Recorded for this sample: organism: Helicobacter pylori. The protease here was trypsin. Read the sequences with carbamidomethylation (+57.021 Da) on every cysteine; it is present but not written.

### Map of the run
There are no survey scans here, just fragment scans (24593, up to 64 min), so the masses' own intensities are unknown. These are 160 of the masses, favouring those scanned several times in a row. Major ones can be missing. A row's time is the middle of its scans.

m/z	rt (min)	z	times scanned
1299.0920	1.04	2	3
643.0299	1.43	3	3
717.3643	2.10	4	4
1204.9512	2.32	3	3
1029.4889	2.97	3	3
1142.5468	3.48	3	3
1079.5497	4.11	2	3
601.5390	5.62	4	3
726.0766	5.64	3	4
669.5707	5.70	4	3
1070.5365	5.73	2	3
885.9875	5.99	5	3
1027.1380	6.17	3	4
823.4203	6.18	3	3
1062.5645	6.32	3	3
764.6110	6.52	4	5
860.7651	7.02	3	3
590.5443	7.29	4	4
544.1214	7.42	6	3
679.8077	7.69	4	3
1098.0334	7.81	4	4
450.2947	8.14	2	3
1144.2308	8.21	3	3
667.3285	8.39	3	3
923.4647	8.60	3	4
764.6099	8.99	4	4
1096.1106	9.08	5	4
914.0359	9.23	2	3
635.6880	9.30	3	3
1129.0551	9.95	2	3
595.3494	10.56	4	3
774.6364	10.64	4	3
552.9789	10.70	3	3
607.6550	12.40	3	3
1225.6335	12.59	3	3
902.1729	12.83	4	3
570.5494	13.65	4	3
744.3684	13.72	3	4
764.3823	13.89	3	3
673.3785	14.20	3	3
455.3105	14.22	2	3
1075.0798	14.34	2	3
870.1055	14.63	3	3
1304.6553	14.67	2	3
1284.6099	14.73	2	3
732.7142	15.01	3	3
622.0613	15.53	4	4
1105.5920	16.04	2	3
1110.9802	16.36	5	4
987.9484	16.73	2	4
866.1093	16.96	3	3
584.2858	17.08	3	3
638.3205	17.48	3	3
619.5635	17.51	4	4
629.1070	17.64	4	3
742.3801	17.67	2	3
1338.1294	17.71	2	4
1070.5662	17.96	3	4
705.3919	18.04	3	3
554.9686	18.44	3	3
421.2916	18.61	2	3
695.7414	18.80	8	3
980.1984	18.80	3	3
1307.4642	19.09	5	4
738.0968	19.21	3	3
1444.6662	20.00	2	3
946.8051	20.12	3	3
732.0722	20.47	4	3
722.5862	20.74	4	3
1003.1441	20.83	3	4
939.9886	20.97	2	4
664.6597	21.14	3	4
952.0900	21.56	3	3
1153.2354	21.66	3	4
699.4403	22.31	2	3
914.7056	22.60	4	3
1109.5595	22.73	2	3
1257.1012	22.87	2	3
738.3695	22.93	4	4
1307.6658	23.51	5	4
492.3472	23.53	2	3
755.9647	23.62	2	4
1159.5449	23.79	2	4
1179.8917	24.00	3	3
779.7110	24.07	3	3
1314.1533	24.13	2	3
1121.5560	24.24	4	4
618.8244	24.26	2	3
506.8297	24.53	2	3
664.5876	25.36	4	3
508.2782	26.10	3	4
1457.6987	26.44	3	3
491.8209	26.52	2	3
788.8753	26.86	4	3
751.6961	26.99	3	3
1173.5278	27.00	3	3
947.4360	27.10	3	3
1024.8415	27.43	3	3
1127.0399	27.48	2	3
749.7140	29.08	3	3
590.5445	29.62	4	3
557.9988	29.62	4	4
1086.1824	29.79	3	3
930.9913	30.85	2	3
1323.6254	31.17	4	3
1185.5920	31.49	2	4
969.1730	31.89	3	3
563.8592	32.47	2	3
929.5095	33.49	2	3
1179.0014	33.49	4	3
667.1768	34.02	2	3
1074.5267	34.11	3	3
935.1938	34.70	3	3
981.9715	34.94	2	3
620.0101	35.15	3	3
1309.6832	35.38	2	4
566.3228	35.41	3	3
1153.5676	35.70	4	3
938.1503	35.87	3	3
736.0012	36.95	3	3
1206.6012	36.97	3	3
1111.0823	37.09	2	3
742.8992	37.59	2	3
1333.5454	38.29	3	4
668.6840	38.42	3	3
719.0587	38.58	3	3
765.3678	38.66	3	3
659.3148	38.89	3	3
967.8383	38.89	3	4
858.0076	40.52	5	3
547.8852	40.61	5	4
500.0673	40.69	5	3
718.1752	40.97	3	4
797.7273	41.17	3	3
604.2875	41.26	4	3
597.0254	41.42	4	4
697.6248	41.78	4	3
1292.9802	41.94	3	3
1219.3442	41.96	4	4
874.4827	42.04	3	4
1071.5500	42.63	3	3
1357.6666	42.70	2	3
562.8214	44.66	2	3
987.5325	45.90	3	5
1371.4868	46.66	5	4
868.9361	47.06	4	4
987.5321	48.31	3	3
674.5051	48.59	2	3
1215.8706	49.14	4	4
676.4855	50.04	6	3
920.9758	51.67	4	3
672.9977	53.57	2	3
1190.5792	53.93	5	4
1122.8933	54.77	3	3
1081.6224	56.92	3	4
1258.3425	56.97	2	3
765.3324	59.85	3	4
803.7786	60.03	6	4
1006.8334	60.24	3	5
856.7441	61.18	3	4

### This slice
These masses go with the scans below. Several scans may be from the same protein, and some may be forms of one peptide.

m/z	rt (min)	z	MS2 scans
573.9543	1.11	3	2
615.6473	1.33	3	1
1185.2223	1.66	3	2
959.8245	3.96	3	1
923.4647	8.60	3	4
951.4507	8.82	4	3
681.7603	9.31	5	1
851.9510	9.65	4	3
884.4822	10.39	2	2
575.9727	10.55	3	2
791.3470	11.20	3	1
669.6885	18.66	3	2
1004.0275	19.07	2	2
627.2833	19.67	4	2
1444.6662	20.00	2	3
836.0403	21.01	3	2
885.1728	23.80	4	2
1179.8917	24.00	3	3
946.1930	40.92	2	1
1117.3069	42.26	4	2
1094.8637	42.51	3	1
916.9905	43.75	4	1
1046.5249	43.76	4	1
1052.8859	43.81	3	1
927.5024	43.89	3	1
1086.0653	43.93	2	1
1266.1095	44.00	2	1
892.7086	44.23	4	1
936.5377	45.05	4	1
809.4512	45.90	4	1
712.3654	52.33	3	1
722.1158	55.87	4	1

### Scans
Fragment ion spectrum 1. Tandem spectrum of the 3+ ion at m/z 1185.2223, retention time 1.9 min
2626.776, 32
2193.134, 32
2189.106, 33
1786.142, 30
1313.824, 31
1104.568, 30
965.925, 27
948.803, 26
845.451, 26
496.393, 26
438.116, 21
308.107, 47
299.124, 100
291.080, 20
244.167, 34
Candidate: FCPTGGISADNM(ox)HSYLNLENVLCVGGSWLTPK
Reliability: 60%
Other candidates: other (confidence 40%)
Fragment ions:
244.17 y2+
308.11 b2+
845.45 y8+
1104.57 y10+

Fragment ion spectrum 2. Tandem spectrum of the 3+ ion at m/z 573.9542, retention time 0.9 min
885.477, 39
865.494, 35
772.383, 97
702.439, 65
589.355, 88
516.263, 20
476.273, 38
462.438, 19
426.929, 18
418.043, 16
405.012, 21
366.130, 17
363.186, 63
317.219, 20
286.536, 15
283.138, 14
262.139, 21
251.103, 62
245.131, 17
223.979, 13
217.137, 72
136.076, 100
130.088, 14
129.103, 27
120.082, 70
Candidate: DYSVAGEILEYYGIK
Reliability: 90%
Fragment ions:
129.10 y1-H2O+
130.09 y1-NH3+
136.08 Y immonium
251.10 a2+
317.22 y3+
366.13 b3+
772.38 y6+
885.48 y7+

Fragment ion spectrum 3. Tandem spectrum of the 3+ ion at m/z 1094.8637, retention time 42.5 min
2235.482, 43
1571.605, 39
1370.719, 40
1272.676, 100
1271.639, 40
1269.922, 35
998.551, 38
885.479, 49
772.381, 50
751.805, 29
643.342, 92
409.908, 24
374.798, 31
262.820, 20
Candidate: VVSDDCGTHEGIEITDIAVGSELIEPLEER
Reliability: 60%
Other candidates: other (confidence 40%)
Fragment ions:
643.34 y5+
772.38 y6+
885.48 y7+
998.55 y8+
1271.64 y11+
1370.72 y12+

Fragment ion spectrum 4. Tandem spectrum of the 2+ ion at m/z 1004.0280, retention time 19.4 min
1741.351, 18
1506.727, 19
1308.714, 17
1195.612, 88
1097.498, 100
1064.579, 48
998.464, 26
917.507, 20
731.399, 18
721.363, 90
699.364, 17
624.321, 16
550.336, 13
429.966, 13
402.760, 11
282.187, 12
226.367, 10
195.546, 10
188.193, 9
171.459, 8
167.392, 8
Candidate: ILDEDLIMFSVSENLIR
Reliability: 90%
Fragment ions:
699.36 b6+
731.40 y6+
917.51 y8+
1064.58 y9+
1195.61 y10+
1308.71 y11+

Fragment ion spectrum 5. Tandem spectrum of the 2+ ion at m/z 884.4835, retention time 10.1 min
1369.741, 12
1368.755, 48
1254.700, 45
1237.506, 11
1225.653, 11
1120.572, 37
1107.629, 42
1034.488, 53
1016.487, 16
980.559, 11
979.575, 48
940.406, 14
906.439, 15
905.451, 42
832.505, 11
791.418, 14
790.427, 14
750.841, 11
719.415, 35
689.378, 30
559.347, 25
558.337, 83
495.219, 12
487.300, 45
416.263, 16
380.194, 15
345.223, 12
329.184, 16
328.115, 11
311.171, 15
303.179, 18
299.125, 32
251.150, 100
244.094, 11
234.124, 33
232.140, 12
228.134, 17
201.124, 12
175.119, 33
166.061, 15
Candidate: INTANFQFLFNLGLR
Reliability: 99%
Fragment ions:
175.12 y1+
228.13 b2+
311.17 b3-H2O+
329.18 b3+
345.22 y3+
719.42 y6+
832.51 y7+
979.58 y8+
1107.63 y9+
1254.70 y10+
1368.76 y11+

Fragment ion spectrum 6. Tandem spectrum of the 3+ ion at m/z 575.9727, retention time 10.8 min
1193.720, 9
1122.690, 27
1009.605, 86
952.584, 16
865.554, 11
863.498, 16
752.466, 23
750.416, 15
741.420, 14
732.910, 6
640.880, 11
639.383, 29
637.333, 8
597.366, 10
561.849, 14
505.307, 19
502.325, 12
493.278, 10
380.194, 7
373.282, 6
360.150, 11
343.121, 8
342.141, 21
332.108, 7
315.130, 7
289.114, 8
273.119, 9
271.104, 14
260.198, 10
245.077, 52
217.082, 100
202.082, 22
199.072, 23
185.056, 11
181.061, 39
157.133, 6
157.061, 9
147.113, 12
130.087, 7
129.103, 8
Candidate: DESNSAIGSLLHELLK
Reliability: 99%
Fragment ions:
129.10 y1-H2O+
130.09 y1-NH3+
147.11 y1+
202.08 internal SN
217.08 a2+
245.08 b2+
260.20 y2+
271.10 internal SNS-H2O
273.12 internal NSA
289.11 internal SNS
332.11 b3+
360.15 internal SNSA
373.28 y3+
380.19 internal LHE
493.28 internal LLHE
502.33 y4+
505.31 y9++
561.85 y10++
597.37 y11++
639.38 y5+
640.88 y12++
732.91 y14-NH3++
741.42 y14++
752.47 y6+
865.55 y7+
952.58 y8+
1009.61 y9+
1122.69 y10+
1193.72 y11+

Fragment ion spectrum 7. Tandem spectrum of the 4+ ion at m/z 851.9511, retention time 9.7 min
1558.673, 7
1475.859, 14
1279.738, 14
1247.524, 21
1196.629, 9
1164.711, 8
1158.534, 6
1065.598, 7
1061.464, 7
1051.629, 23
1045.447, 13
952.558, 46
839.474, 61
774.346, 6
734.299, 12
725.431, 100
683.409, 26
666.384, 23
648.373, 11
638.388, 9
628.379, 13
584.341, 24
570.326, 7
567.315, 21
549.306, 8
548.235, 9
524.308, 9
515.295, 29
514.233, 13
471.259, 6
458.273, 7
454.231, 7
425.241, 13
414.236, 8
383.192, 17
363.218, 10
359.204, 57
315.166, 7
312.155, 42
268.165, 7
Candidate: GIVSNIVPVADMPYTADGEPVDIVLNPLGVPSR
Reliability: 99%
Fragment ions:
268.17 internal PVA
312.16 internal PVD
315.17 internal SNI
359.20 y3+
363.22 y7++
383.19 internal PVAD
414.24 internal IVSN
425.24 internal PVDI
454.23 b5-NH3+
458.27 y4+
471.26 b5+
514.23 internal PVADM
515.30 y5+
524.31 internal PVDIV
548.24 internal PYTAD
567.32 b6-NH3+
584.34 b6+
628.38 y6+
666.38 b7-NH3+
683.41 b7+
725.43 y7+
839.47 y8+
952.56 y9+
1051.63 y10+
1065.60 b11+
1164.71 y11+
1196.63 b12+
1279.74 y12+
1475.86 y14+

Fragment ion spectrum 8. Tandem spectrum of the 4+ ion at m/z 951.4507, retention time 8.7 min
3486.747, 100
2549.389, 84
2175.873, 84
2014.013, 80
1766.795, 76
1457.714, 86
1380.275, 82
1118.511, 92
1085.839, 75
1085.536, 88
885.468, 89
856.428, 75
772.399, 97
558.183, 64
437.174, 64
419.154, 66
Candidate: GYDTIQANEMIGFKDDERDYSVAGEILEYYGIK
Reliability: 60%
Other candidates: other (confidence 40%)
Fragment ions:
419.15 b4-H2O+
437.17 b4+
772.40 y6+
856.43 y22+++
885.47 y7+

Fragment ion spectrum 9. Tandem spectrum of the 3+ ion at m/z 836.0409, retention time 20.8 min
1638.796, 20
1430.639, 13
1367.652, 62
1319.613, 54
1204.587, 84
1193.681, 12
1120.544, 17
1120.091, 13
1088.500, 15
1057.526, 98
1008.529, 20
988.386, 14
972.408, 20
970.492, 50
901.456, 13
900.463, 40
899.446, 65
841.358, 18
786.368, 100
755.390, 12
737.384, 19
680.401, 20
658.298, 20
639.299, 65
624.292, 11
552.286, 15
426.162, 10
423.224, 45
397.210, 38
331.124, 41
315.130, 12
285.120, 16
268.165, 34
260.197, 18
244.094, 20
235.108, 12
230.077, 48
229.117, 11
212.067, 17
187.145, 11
Candidate: DNTPGCTLEAQDFSALFSEFEK
Reliability: 99%
Fragment ions:
212.07 b2-H2O+
230.08 b2+
235.11 internal FS
244.09 internal QD
315.13 internal AQD
331.12 b3+
423.22 y3+
639.30 y5+
786.37 y6+
841.36 b8-H2O+
899.45 y7+
970.49 y8+
1057.53 y9+
1088.50 y19++
1204.59 y10+
1319.61 y11+
1430.64 y12-NH3+

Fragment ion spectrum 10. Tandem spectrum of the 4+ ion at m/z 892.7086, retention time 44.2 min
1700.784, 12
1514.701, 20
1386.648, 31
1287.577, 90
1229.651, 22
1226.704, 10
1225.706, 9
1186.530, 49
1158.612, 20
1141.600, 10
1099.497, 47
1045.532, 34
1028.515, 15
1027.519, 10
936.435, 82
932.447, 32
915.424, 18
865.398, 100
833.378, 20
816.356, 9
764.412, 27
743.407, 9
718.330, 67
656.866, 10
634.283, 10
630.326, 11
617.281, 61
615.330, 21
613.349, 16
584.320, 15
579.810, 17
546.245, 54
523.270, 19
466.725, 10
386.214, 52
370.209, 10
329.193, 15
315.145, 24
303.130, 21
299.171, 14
Candidate: TNSPAYQAVLLALNAAVGLWQVTSYAFTACGPGR
Reliability: 99%
Fragment ions:
299.17 internal QAV
303.13 b3+
315.15 internal WQ
329.19 y3+
370.21 internal ALNA
386.21 y4+
546.25 y5+
617.28 y6+
630.33 internal PAYQAV
634.28 b6+
718.33 y7+
816.36 b8-NH3+
833.38 b8+
865.40 y8+
915.42 b9-NH3+
932.45 b9+
936.44 y9+
1027.52 b10-H2O+
1045.53 b10+
1099.50 y10+
1158.61 b11+
1186.53 y11+
1229.65 b12+
1287.58 y12+
1386.65 y13+
1514.70 y14+
1700.78 y15+

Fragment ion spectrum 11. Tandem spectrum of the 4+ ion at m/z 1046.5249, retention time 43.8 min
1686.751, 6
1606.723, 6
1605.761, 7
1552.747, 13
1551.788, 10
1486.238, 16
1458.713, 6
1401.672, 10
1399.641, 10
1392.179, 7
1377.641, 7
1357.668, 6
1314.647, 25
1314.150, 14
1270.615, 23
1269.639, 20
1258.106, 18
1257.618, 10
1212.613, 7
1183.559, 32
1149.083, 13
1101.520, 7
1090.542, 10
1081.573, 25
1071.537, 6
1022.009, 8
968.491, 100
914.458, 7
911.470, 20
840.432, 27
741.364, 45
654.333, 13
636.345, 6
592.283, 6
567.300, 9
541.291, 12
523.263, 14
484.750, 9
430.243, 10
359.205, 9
Candidate: EIEAMREELFEIDTALLHGVCGISSLGMIGAVSSHASPR
Reliability: 99%
Fragment ions:
359.21 y3+
430.24 y4+
484.75 y10++
541.29 y11++
567.30 y5+
654.33 y6+
741.36 y7+
840.43 y8+
911.47 y9+
968.49 y10+
1022.01 y21++
1081.57 y11+
1090.54 y22++
1101.52 b9+
1149.08 b20++
1212.61 y12+
1257.62 b22++
1269.64 y13+
1314.15 b23++
1314.65 b23++ isotope
1357.67 b24++
1377.64 b11+
1392.18 b25-H2O++
1486.24 b27++
1605.76 b13+

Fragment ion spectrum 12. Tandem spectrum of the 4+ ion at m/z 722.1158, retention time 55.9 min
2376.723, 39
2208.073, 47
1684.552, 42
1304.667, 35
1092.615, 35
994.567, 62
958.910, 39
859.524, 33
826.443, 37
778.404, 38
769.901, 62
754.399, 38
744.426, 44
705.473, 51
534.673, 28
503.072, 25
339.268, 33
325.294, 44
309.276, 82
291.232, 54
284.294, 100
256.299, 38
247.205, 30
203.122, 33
Candidate: VM(ox)TQEETGQTLIGGMGELHLEIIVDR
Reliability: 60%
Other candidates: other (confidence 40%)
Fragment ions:
744.43 y6+
769.90 y14++
826.44 y15++
994.57 y8+

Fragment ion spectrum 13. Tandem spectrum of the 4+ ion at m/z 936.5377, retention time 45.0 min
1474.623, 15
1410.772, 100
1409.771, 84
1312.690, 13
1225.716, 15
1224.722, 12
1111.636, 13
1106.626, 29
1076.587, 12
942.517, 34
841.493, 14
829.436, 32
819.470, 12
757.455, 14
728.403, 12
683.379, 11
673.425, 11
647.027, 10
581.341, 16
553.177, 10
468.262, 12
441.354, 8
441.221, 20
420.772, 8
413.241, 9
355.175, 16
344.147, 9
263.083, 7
Candidate: IPLGKFTPWLAIIEGILTAWIPAWLLFIQHWV
Reliability: 60%
Other candidates: other (confidence 40%)
Fragment ions:
355.18 internal PAW
413.24 internal IIEG
441.22 y3+
468.26 internal PWLA
581.34 internal PWLAI
757.46 b7+
829.44 y6+
942.52 y7+
1224.72 b11+
1225.72 b11+ isotope
1409.77 y11+
1410.77 y11+ isotope

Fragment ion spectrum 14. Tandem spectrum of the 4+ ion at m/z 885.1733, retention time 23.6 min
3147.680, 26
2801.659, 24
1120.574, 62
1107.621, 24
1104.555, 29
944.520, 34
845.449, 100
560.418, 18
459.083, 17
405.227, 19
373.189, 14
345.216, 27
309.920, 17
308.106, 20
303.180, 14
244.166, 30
Candidate: FCPTGGISADNMHSYLNLENVLCVGGSWLTPK
Reliability: 45%
Other candidates: FCPTGGIGVDNM(ox)HSYLNLENVVCVGGSWLTPK (confidence 15%); other (confidence 40%)
The fragments do not clearly separate these candidates.
Fragment ions, assuming the first:
244.17 y2+
308.11 b2+
345.22 y3+
373.19 internal VLC
845.45 y8+
944.52 y9+
1104.56 y10+

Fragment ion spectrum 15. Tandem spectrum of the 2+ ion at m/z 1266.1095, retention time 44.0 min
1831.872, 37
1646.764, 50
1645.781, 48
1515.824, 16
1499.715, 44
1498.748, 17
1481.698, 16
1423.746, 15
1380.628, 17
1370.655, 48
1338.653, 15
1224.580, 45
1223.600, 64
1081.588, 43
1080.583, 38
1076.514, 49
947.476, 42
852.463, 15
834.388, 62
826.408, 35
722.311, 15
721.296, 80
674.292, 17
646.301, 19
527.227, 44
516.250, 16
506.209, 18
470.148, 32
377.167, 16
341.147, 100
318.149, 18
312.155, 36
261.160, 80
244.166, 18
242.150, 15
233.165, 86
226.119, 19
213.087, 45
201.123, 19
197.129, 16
Candidate: FLVPDQWFQFFEILSQEDDK
Reliability: 99%
Fragment ions:
197.13 internal VP
201.12 internal LS
213.09 internal PD
233.17 a2+
261.16 b2+
312.16 internal VPD
341.15 internal PDQ
377.17 y3+
506.21 y4+
527.23 internal PDQW
674.29 internal PDQWF
721.30 y6+
834.39 y7+
947.48 y8+
1076.51 y9+
1223.60 y10+
1370.66 y11+
1481.70 y12-NH3+
1645.78 y13+
1831.87 y14+

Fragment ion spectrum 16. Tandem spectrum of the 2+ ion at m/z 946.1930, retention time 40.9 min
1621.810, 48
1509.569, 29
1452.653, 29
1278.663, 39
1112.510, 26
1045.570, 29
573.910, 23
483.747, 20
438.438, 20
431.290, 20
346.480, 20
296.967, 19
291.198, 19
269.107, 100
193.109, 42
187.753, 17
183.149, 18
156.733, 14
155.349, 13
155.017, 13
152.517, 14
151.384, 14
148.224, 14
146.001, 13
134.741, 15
Candidate: unidentified

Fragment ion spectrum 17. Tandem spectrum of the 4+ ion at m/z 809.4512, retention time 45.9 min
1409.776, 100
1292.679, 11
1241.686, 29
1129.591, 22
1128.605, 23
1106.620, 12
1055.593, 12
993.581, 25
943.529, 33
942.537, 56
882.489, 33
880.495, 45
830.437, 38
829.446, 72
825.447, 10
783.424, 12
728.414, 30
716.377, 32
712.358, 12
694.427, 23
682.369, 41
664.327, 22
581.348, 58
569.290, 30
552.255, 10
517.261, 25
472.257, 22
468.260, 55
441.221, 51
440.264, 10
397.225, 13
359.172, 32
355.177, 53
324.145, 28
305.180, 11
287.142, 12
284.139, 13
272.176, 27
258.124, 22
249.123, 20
Candidate: FTPWLAIIEGILTAWIPAWLLFIQHWV
Reliability: 90%
Fragment ions:
249.12 b2+
258.12 internal AW
284.14 internal PW
324.15 internal HW
355.18 internal PAW
359.17 internal TAW
397.23 internal PWL
441.22 y3+
468.26 internal PWLA
472.26 internal LTAW
552.26 y4-NH3+
569.29 y4+
682.37 y5+
694.43 internal PWLAII
716.38 b6+
728.41 internal PAWLLF
829.45 b7+
942.54 b8+
1055.59 y8+
1128.61 b10+
1241.69 b11+
1409.78 y11+
Probably mixed in: TLLKPDDVMDGVASM(ox)IHEVGIEAMFPDGTK (4+, m/z 808.89): y3+ 305.18, y5+ 517.26, y6+ 664.33, b7+ 783.42, b8+ 882.49

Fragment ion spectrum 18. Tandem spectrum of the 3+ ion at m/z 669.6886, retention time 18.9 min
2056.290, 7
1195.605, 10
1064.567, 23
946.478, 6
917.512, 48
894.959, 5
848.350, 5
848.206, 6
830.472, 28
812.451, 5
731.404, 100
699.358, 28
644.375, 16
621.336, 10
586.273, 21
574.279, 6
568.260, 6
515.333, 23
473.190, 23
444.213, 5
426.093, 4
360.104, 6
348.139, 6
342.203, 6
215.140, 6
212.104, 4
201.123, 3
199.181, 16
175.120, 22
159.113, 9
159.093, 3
Same neutral mass as scan 4, at another charge and at about the same time. The peaks in common include that scan's b6+, y6+, y8+, y9+ and y10+.
Candidate: ILDEDLIMFSVSENLIR
Reliability: 99%
Fragment ions:
175.12 y1+
199.18 a2+
342.20 b3+
360.10 internal DED
444.21 internal SENL
473.19 internal LDED
515.33 y4+
568.26 b5-H2O+
586.27 b5+
644.38 y5+
699.36 b6+
731.40 y6+
812.45 b7+
830.47 y7+
917.51 y8+
1064.57 y9+
1195.61 y10+

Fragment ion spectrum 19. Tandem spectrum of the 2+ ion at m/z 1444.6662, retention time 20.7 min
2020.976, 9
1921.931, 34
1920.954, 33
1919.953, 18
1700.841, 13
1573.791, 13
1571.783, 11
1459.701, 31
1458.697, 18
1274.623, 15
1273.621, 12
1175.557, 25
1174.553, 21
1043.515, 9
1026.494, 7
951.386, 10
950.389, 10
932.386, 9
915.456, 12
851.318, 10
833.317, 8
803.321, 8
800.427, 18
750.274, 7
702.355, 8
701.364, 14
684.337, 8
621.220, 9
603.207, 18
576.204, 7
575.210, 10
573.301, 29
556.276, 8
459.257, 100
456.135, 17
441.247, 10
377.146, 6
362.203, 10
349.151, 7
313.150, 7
Candidate: not identified

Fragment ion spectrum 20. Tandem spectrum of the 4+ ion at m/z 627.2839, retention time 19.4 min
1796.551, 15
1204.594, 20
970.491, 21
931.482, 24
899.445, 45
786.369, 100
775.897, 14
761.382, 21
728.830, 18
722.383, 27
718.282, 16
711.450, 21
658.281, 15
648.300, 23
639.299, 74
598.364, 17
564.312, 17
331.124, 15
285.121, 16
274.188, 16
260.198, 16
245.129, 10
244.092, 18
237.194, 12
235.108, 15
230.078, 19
Same neutral mass as scan 9, in a different charge state. Shared peaks include scan 9's b2+, b3+, y5+, y6+, y7+, y8+ and y10+.
Candidate: DNTPGCTLEAQDFSALFSEFEK
Reliability: 90%
Fragment ions:
230.08 b2+
235.11 internal FS
244.09 internal QD
331.12 b3+
639.30 y5+
786.37 y6+
899.45 y7+
970.49 y8+
1204.59 y10+

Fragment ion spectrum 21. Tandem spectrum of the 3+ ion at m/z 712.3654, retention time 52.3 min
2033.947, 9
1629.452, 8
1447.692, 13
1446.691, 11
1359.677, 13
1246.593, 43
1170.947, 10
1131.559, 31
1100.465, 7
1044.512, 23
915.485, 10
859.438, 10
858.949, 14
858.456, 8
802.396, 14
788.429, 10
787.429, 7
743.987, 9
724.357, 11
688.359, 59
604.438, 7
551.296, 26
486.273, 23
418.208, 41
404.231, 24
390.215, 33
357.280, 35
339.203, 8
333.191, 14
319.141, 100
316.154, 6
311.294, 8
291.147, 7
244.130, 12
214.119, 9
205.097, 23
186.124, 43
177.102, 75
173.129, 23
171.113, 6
Candidate: unknown
A peptide near this m/z would explain some peaks: GFNVIGVSIDSEQVHFAWK (3+, m/z 711.70): b2+ 205.10, b3+ 319.14, y2+ 333.19, y3+ 404.23, b4+ 418.21, y4+ 551.30, y5+ 688.36, y6+ 787.43, y7+ 915.49, y9+ 1131.56, y10+ 1246.59, y11+ 1359.68

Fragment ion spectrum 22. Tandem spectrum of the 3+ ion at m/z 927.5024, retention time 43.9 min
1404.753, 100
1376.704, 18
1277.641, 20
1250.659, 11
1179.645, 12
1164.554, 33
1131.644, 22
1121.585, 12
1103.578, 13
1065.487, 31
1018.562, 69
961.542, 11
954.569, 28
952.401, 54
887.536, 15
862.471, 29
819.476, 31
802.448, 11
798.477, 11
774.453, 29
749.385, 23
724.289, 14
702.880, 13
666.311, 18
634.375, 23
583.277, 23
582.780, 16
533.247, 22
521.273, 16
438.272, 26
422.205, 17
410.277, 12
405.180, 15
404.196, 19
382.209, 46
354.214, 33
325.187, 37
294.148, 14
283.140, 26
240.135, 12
Candidate: ANPVPINIPIGAEDTFIGVIDLVQM(ox)K
Reliability: 90%
Fragment ions:
283.14 b3+
294.15 y2+
325.19 internal PIN
354.21 a4+
382.21 b4+
404.20 y3-H2O+
405.18 y3-NH3+
422.21 y3+
438.27 internal PINI
521.27 y4+
749.39 y6+
798.48 y7-CH4SO+
802.45 b8-NH3+
819.48 b8+
862.47 y7+
954.57 y9-CH4SO+
961.54 y8+
1018.56 y9+
1131.64 y10+

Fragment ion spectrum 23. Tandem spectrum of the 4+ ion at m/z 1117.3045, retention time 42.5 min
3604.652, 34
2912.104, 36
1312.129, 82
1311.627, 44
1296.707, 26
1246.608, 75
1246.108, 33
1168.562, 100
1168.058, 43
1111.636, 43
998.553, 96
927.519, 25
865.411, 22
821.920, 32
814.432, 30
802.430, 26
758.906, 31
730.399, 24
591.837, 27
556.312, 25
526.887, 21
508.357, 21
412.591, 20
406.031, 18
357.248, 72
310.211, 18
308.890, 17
Candidate: IPVWVANFALANYGSGALMGVPACDERDFEFANLYHIPIK
Reliability: 60%
Other candidates: other (confidence 40%)
Fragment ions:
310.21 b3+
357.25 y3+
927.52 b8+
998.55 b9+
1111.64 b10+
1168.06 y19++
1168.56 y19++ isotope
1246.11 y21++
1246.61 y21++ isotope
1296.71 b12+
1311.63 y22++
1312.13 y22++ isotope

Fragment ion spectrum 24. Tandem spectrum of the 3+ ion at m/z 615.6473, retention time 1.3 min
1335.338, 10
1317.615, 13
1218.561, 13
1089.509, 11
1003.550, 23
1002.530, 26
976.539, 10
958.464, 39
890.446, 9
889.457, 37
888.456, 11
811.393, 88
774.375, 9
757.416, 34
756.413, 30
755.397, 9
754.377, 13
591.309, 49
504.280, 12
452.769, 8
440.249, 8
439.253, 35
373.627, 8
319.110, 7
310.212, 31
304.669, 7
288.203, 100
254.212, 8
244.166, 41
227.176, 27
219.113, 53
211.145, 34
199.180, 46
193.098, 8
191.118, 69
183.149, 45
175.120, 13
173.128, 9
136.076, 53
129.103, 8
Candidate: AFVPLVEMFGYSTDLR
Reliability: 99%
Fragment ions:
136.08 Y immonium
175.12 y1+
183.15 internal PL-CO
191.12 a2+
211.15 internal PL
219.11 b2+
288.20 y2+
310.21 internal VPL
439.25 internal PLVE
504.28 y4+
591.31 y5+
754.38 y6+
811.39 y7+
958.46 y8+
1089.51 y9+
1218.56 y10+
1317.62 y11+

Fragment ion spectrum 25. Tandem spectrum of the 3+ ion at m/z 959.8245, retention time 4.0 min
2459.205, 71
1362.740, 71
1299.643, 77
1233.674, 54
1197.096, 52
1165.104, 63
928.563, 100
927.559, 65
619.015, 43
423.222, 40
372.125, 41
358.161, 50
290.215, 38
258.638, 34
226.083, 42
Candidate: EDLKPM(ox)AWGAISSLEGASHFVIYLAR
Reliability: 30%
Other candidates: EDLKPM(ox)AWGALSSLEGASHFVIYLAR (confidence 30%); other (confidence 40%)
Mass alone cannot separate the I and L versions.
Fragment ions, assuming the first:
358.16 b3+
1233.67 y11+
1362.74 y12+

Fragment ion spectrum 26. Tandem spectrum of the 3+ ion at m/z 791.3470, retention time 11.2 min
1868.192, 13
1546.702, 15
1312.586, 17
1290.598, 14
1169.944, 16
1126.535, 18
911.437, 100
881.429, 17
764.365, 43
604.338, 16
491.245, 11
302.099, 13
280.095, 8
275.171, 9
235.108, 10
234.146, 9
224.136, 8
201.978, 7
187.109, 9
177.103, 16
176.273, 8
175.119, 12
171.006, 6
Candidate: GFM(ox)DFFNSVDADVFCIQESK
Reliability: 90%
Fragment ions:
177.10 a2+
187.11 internal SV
234.15 y2+
302.10 internal DAD
491.25 y4+
604.34 y5+
764.37 y6+
911.44 y7+

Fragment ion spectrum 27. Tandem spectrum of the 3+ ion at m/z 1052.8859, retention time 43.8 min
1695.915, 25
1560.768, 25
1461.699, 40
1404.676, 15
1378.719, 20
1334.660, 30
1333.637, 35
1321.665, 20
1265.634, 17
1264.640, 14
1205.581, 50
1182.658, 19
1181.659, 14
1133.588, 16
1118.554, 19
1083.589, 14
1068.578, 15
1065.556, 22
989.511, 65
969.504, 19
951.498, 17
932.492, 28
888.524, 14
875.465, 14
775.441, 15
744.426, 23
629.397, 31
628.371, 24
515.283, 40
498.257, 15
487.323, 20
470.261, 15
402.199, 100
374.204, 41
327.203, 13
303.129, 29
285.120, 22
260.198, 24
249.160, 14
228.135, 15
Candidate: STNVILFIDEIHTIVGAGASEGGMDAANILK
Reliability: 99%
Fragment ions:
228.14 internal NI
260.20 y2+
285.12 b3-H2O+
303.13 b3+
327.20 internal NVI
374.20 a4+
402.20 b4+
487.32 y4+
498.26 b5-NH3+
515.28 b5+
628.37 b6+
629.40 y6+
744.43 y7+
775.44 b7+
875.47 y8+
888.52 b8+
932.49 y9+
989.51 y10+
1118.55 y11+
1205.58 y12+
1321.67 y26++
1333.64 y14+
1404.68 y15+
1461.70 y16+
1560.77 y17+
1695.92 b15+

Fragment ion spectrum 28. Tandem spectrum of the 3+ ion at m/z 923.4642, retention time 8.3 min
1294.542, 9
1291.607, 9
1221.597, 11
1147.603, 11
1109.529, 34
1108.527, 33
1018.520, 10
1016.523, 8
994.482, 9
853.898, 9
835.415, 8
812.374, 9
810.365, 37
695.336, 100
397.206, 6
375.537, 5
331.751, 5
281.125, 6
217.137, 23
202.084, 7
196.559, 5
Candidate: MLSSLSSQIAQISNSLNALDPNSYSK
Reliability: 90%
Fragment ions:
202.08 internal SN
217.14 a2+
397.21 y3+
695.34 y6+
810.37 y7+
994.48 y9+
1018.52 b10+
1108.53 y10+
1109.53 y10+ isotope
1221.60 y11+
1291.61 y12-NH3+

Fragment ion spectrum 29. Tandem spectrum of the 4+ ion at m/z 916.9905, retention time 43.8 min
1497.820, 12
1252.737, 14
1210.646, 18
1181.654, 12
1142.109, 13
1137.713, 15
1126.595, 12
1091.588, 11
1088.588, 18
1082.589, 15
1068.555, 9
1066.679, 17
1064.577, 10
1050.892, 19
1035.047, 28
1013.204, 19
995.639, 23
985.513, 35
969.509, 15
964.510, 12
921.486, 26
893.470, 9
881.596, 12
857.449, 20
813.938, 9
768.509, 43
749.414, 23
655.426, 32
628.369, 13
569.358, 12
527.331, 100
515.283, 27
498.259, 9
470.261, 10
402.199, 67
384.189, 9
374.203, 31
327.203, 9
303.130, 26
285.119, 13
Compared with scan 27, this peptide measures about 508.30 Da heavier. The peaks in common include that scan's b3+, b4+, b5+ and b6+. Shifted by that mass: scan 27's y2+ to 768.51 (y7+ here), y4+ to 995.64 (y9+ here), y6+ to 1137.71 (y11+ here), y7+ to 1252.74 (y12+ here), y10+ to 1497.82 (y15+ here).
Candidate: STNVILFIDEIHTIVGAGASEGGMDAANILKPALAR
Reliability: 99%
Fragment ions:
285.12 b3-H2O+
303.13 b3+
327.20 internal NVI
374.20 a4+
384.19 b4-H2O+
402.20 b4+
498.26 b5-NH3+
515.28 b5+
527.33 y5+
569.36 y11++
628.37 b6+
655.43 y6+
749.41 y15++
768.51 y7+
813.94 y16++
857.45 y17++
881.60 y8+
921.49 y19++
985.51 y21++
995.64 y9+
1013.20 y30+++
1035.05 y22++
1050.89 y31+++
1066.68 y10+
1082.59 y23-H2O++
1088.59 y32+++
1091.59 y23++
1137.71 y11+
1142.11 y24++
1210.65 y25++
1252.74 y12+
1497.82 y15+

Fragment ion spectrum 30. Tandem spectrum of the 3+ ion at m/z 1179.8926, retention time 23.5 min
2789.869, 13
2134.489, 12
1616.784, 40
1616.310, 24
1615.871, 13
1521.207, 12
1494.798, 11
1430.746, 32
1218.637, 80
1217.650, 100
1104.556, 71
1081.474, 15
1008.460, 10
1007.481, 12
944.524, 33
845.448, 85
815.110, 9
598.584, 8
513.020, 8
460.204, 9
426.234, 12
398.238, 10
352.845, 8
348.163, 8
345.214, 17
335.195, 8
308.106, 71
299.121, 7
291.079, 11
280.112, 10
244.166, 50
Candidate: FCPTGGISADNMHSYLNLENVLCVGGSWLTPK
Reliability: 90%
Fragment ions:
244.17 y2+
280.11 a2+
308.11 b2+
345.21 y3+
426.23 internal PTGGI
845.45 y8+
944.52 y9+
1104.56 y10+
1217.65 y11+
1430.75 y13+

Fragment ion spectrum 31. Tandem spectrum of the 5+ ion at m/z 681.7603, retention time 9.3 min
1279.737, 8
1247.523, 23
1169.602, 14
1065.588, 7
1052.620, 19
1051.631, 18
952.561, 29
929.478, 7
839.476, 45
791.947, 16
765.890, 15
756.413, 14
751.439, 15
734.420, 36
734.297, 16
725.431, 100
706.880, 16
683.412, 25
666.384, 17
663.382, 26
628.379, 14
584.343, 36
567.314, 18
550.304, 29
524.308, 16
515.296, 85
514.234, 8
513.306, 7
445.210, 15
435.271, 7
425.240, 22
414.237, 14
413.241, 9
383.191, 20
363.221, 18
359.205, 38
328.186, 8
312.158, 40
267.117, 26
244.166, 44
Same neutral mass as scan 7, in a different charge state and at about the same time. The peaks in common include scan 7's y5+, y6+, y7+, y7++, y8+, y9+, y10+ and y12+.
Candidate: GIVSNIVPVADMPYTADGEPVDIVLNPLGVPSR
Reliability: 90%
Fragment ions:
312.16 internal PVD
328.19 internal VDI
359.21 y3+
363.22 y7++
383.19 internal PVAD
414.24 internal IVSN
425.24 internal PVDI
514.23 internal PVADM
515.30 y5+
524.31 internal PVDIV
567.31 b6-NH3+
584.34 b6+
628.38 y6+
666.38 b7-NH3+
683.41 b7+
725.43 y7+
839.48 y8+
952.56 y9+
1051.63 y10+
1065.59 b11+
1279.74 y12+

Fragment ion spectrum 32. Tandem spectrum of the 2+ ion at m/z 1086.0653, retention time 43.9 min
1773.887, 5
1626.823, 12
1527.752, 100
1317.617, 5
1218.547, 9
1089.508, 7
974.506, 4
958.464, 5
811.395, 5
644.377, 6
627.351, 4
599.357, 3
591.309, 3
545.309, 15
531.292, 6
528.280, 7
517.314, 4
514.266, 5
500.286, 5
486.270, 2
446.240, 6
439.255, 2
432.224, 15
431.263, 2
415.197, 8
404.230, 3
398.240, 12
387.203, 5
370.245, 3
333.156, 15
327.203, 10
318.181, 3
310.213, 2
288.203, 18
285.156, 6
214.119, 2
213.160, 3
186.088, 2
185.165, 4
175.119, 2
Against scan 24, the neutral mass is about 326.20 Da heavier. The peaks in common include that scan's y1+, y2+, y5+, y7+, y8+, y9+, y10+ and y11+. Moved by the same mass: that scan's b2+ to 545.31 (b5+ here).
Candidate: IVNAFVPLVEMFGYSTDLR
Reliability: 99%
Fragment ions:
175.12 y1+
185.17 a2+
186.09 internal NA
213.16 b2+
214.12 internal VN
285.16 internal VNA
288.20 y2+
310.21 internal VPL
318.18 internal AFV
327.20 b3+
333.16 internal NAF
370.25 a4+
398.24 b4+
432.22 internal VNAF
439.26 internal PLVE
486.27 y4-H2O+
517.31 a5+
528.28 b5-NH3+
545.31 b5+
591.31 y5+
627.35 b6-NH3+
644.38 b6+
811.40 y7+
958.46 y8+
1089.51 y9+
1218.55 y10+
1317.62 y11+
1527.75 y13+
1626.82 y14+
1773.89 y15+

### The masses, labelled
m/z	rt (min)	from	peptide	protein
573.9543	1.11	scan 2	DYSVAGEILEYYGIK	ribA
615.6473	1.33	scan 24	AFVPLVEMFGYSTDLR	fusA
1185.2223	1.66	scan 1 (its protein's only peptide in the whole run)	FCPTGGISADNM(ox)HSYLNLENVLCVGGSWLTPK (uncertain)	2-dehydro-3-deoxy-phosphogluconate aldolase (A0A7K1P1I2), if the peptide is right (rests on one peptide)
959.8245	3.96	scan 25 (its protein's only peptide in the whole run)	EDLKPM(ox)AWGAISSLEGASHFVIYLAR (only a guess)	frxA, if the peptide is right (rests on one peptide)
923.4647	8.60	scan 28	MLSSLSSQIAQISNSLNALDPNSYSK	Outer membrane beta-barrel protein (A0AB73QNK3)
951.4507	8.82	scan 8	GYDTIQANEMIGFKDDERDYSVAGEILEYYGIK (uncertain)	ribA, if the peptide is right
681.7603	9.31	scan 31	GIVSNIVPVADMPYTADGEPVDIVLNPLGVPSR	rpoBC
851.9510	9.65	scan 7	GIVSNIVPVADMPYTADGEPVDIVLNPLGVPSR	rpoBC
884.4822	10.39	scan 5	INTANFQFLFNLGLR	a variant or close relative of Helicobacter outer membrane protein (A0AAD1DCL8)
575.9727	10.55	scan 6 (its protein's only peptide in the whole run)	DESNSAIGSLLHELLK	a variant or close relative of Exonuclease (A0ABD7CBT4) (rests on one peptide)
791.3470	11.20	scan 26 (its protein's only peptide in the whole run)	GFM(ox)DFFNSVDADVFCIQESK	xth (rests on one peptide)
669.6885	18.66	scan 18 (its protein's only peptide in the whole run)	ILDEDLIMFSVSENLIR	Competence protein (A0A024C9F8) (rests on one peptide)
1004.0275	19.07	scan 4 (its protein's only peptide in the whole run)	ILDEDLIMFSVSENLIR	Competence protein (A0A024C9F8) (rests on one peptide)
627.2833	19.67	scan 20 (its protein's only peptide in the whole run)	DNTPGCTLEAQDFSALFSEFEK	Putative peroxiredoxin bcp (A0ABD6QXB9) (rests on one peptide)
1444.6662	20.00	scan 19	unknown	-
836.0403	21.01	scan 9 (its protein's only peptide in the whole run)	DNTPGCTLEAQDFSALFSEFEK	Putative peroxiredoxin bcp (A0ABD6QXB9) (rests on one peptide)
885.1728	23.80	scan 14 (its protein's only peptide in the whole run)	FCPTGGISADNMHSYLNLENVLCVGGSWLTPK (only a guess)	2-dehydro-3-deoxy-phosphogluconate aldolase (A0A7K1P1I2), if the peptide is right (rests on one peptide)
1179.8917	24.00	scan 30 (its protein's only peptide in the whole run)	FCPTGGISADNMHSYLNLENVLCVGGSWLTPK	2-dehydro-3-deoxy-phosphogluconate aldolase (A0A7K1P1I2) (rests on one peptide)
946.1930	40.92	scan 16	unknown	-
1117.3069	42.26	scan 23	IPVWVANFALANYGSGALMGVPACDERDFEFANLYHIPIK (uncertain)	leuS, if the peptide is right
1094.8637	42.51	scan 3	VVSDDCGTHEGIEITDIAVGSELIEPLEER (uncertain)	rpoBC, if the peptide is right
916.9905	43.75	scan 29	STNVILFIDEIHTIVGAGASEGGMDAANILKPALAR	a variant or close relative of Chaperone protein ClpB (A0ABD7CAX2)
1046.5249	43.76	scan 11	EIEAMREELFEIDTALLHGVCGISSLGMIGAVSSHASPR	Putative L-lactate dehydrogenase subunit YkgG (A0A238GTJ9)
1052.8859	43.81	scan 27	STNVILFIDEIHTIVGAGASEGGMDAANILK	a variant or close relative of Chaperone protein ClpB (A0ABD7CAX2)
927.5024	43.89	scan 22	ANPVPINIPIGAEDTFIGVIDLVQM(ox)K	fusA
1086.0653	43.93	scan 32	IVNAFVPLVEMFGYSTDLR	fusA
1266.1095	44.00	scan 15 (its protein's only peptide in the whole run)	FLVPDQWFQFFEILSQEDDK	LapA family protein (A0A438Y0N8) (rests on one peptide)
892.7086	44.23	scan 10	TNSPAYQAVLLALNAAVGLWQVTSYAFTACGPGR	a variant or close relative of Helicobacter outer membrane protein (A0AAD1DCL8)
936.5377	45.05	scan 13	IPLGKFTPWLAIIEGILTAWIPAWLLFIQHWV (uncertain)	ureI, if the peptide is right
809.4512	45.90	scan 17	FTPWLAIIEGILTAWIPAWLLFIQHWV	ureI
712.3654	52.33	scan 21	unknown	-
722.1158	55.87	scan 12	VM(ox)TQEETGQTLIGGMGELHLEIIVDR (uncertain)	fusA, if the peptide is right

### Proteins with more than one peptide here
- Scans 5 and 10: 2 peptides of Helicobacter outer membrane protein (HPATCC43504_01426, A0AAD1DCL8) or of its close relatives.
- Scans 22, 24 and 32: 3 peptides of Elongation factor G (fusA, P56002). These scans cover residues 157-182 and 641-659 of its 692 residues. Scan 12 may belong here too.
- Scans 27 and 29: 2 peptides of Chaperone protein ClpB (HGK51_01360, A0ABD7CAX2) or of its close relatives.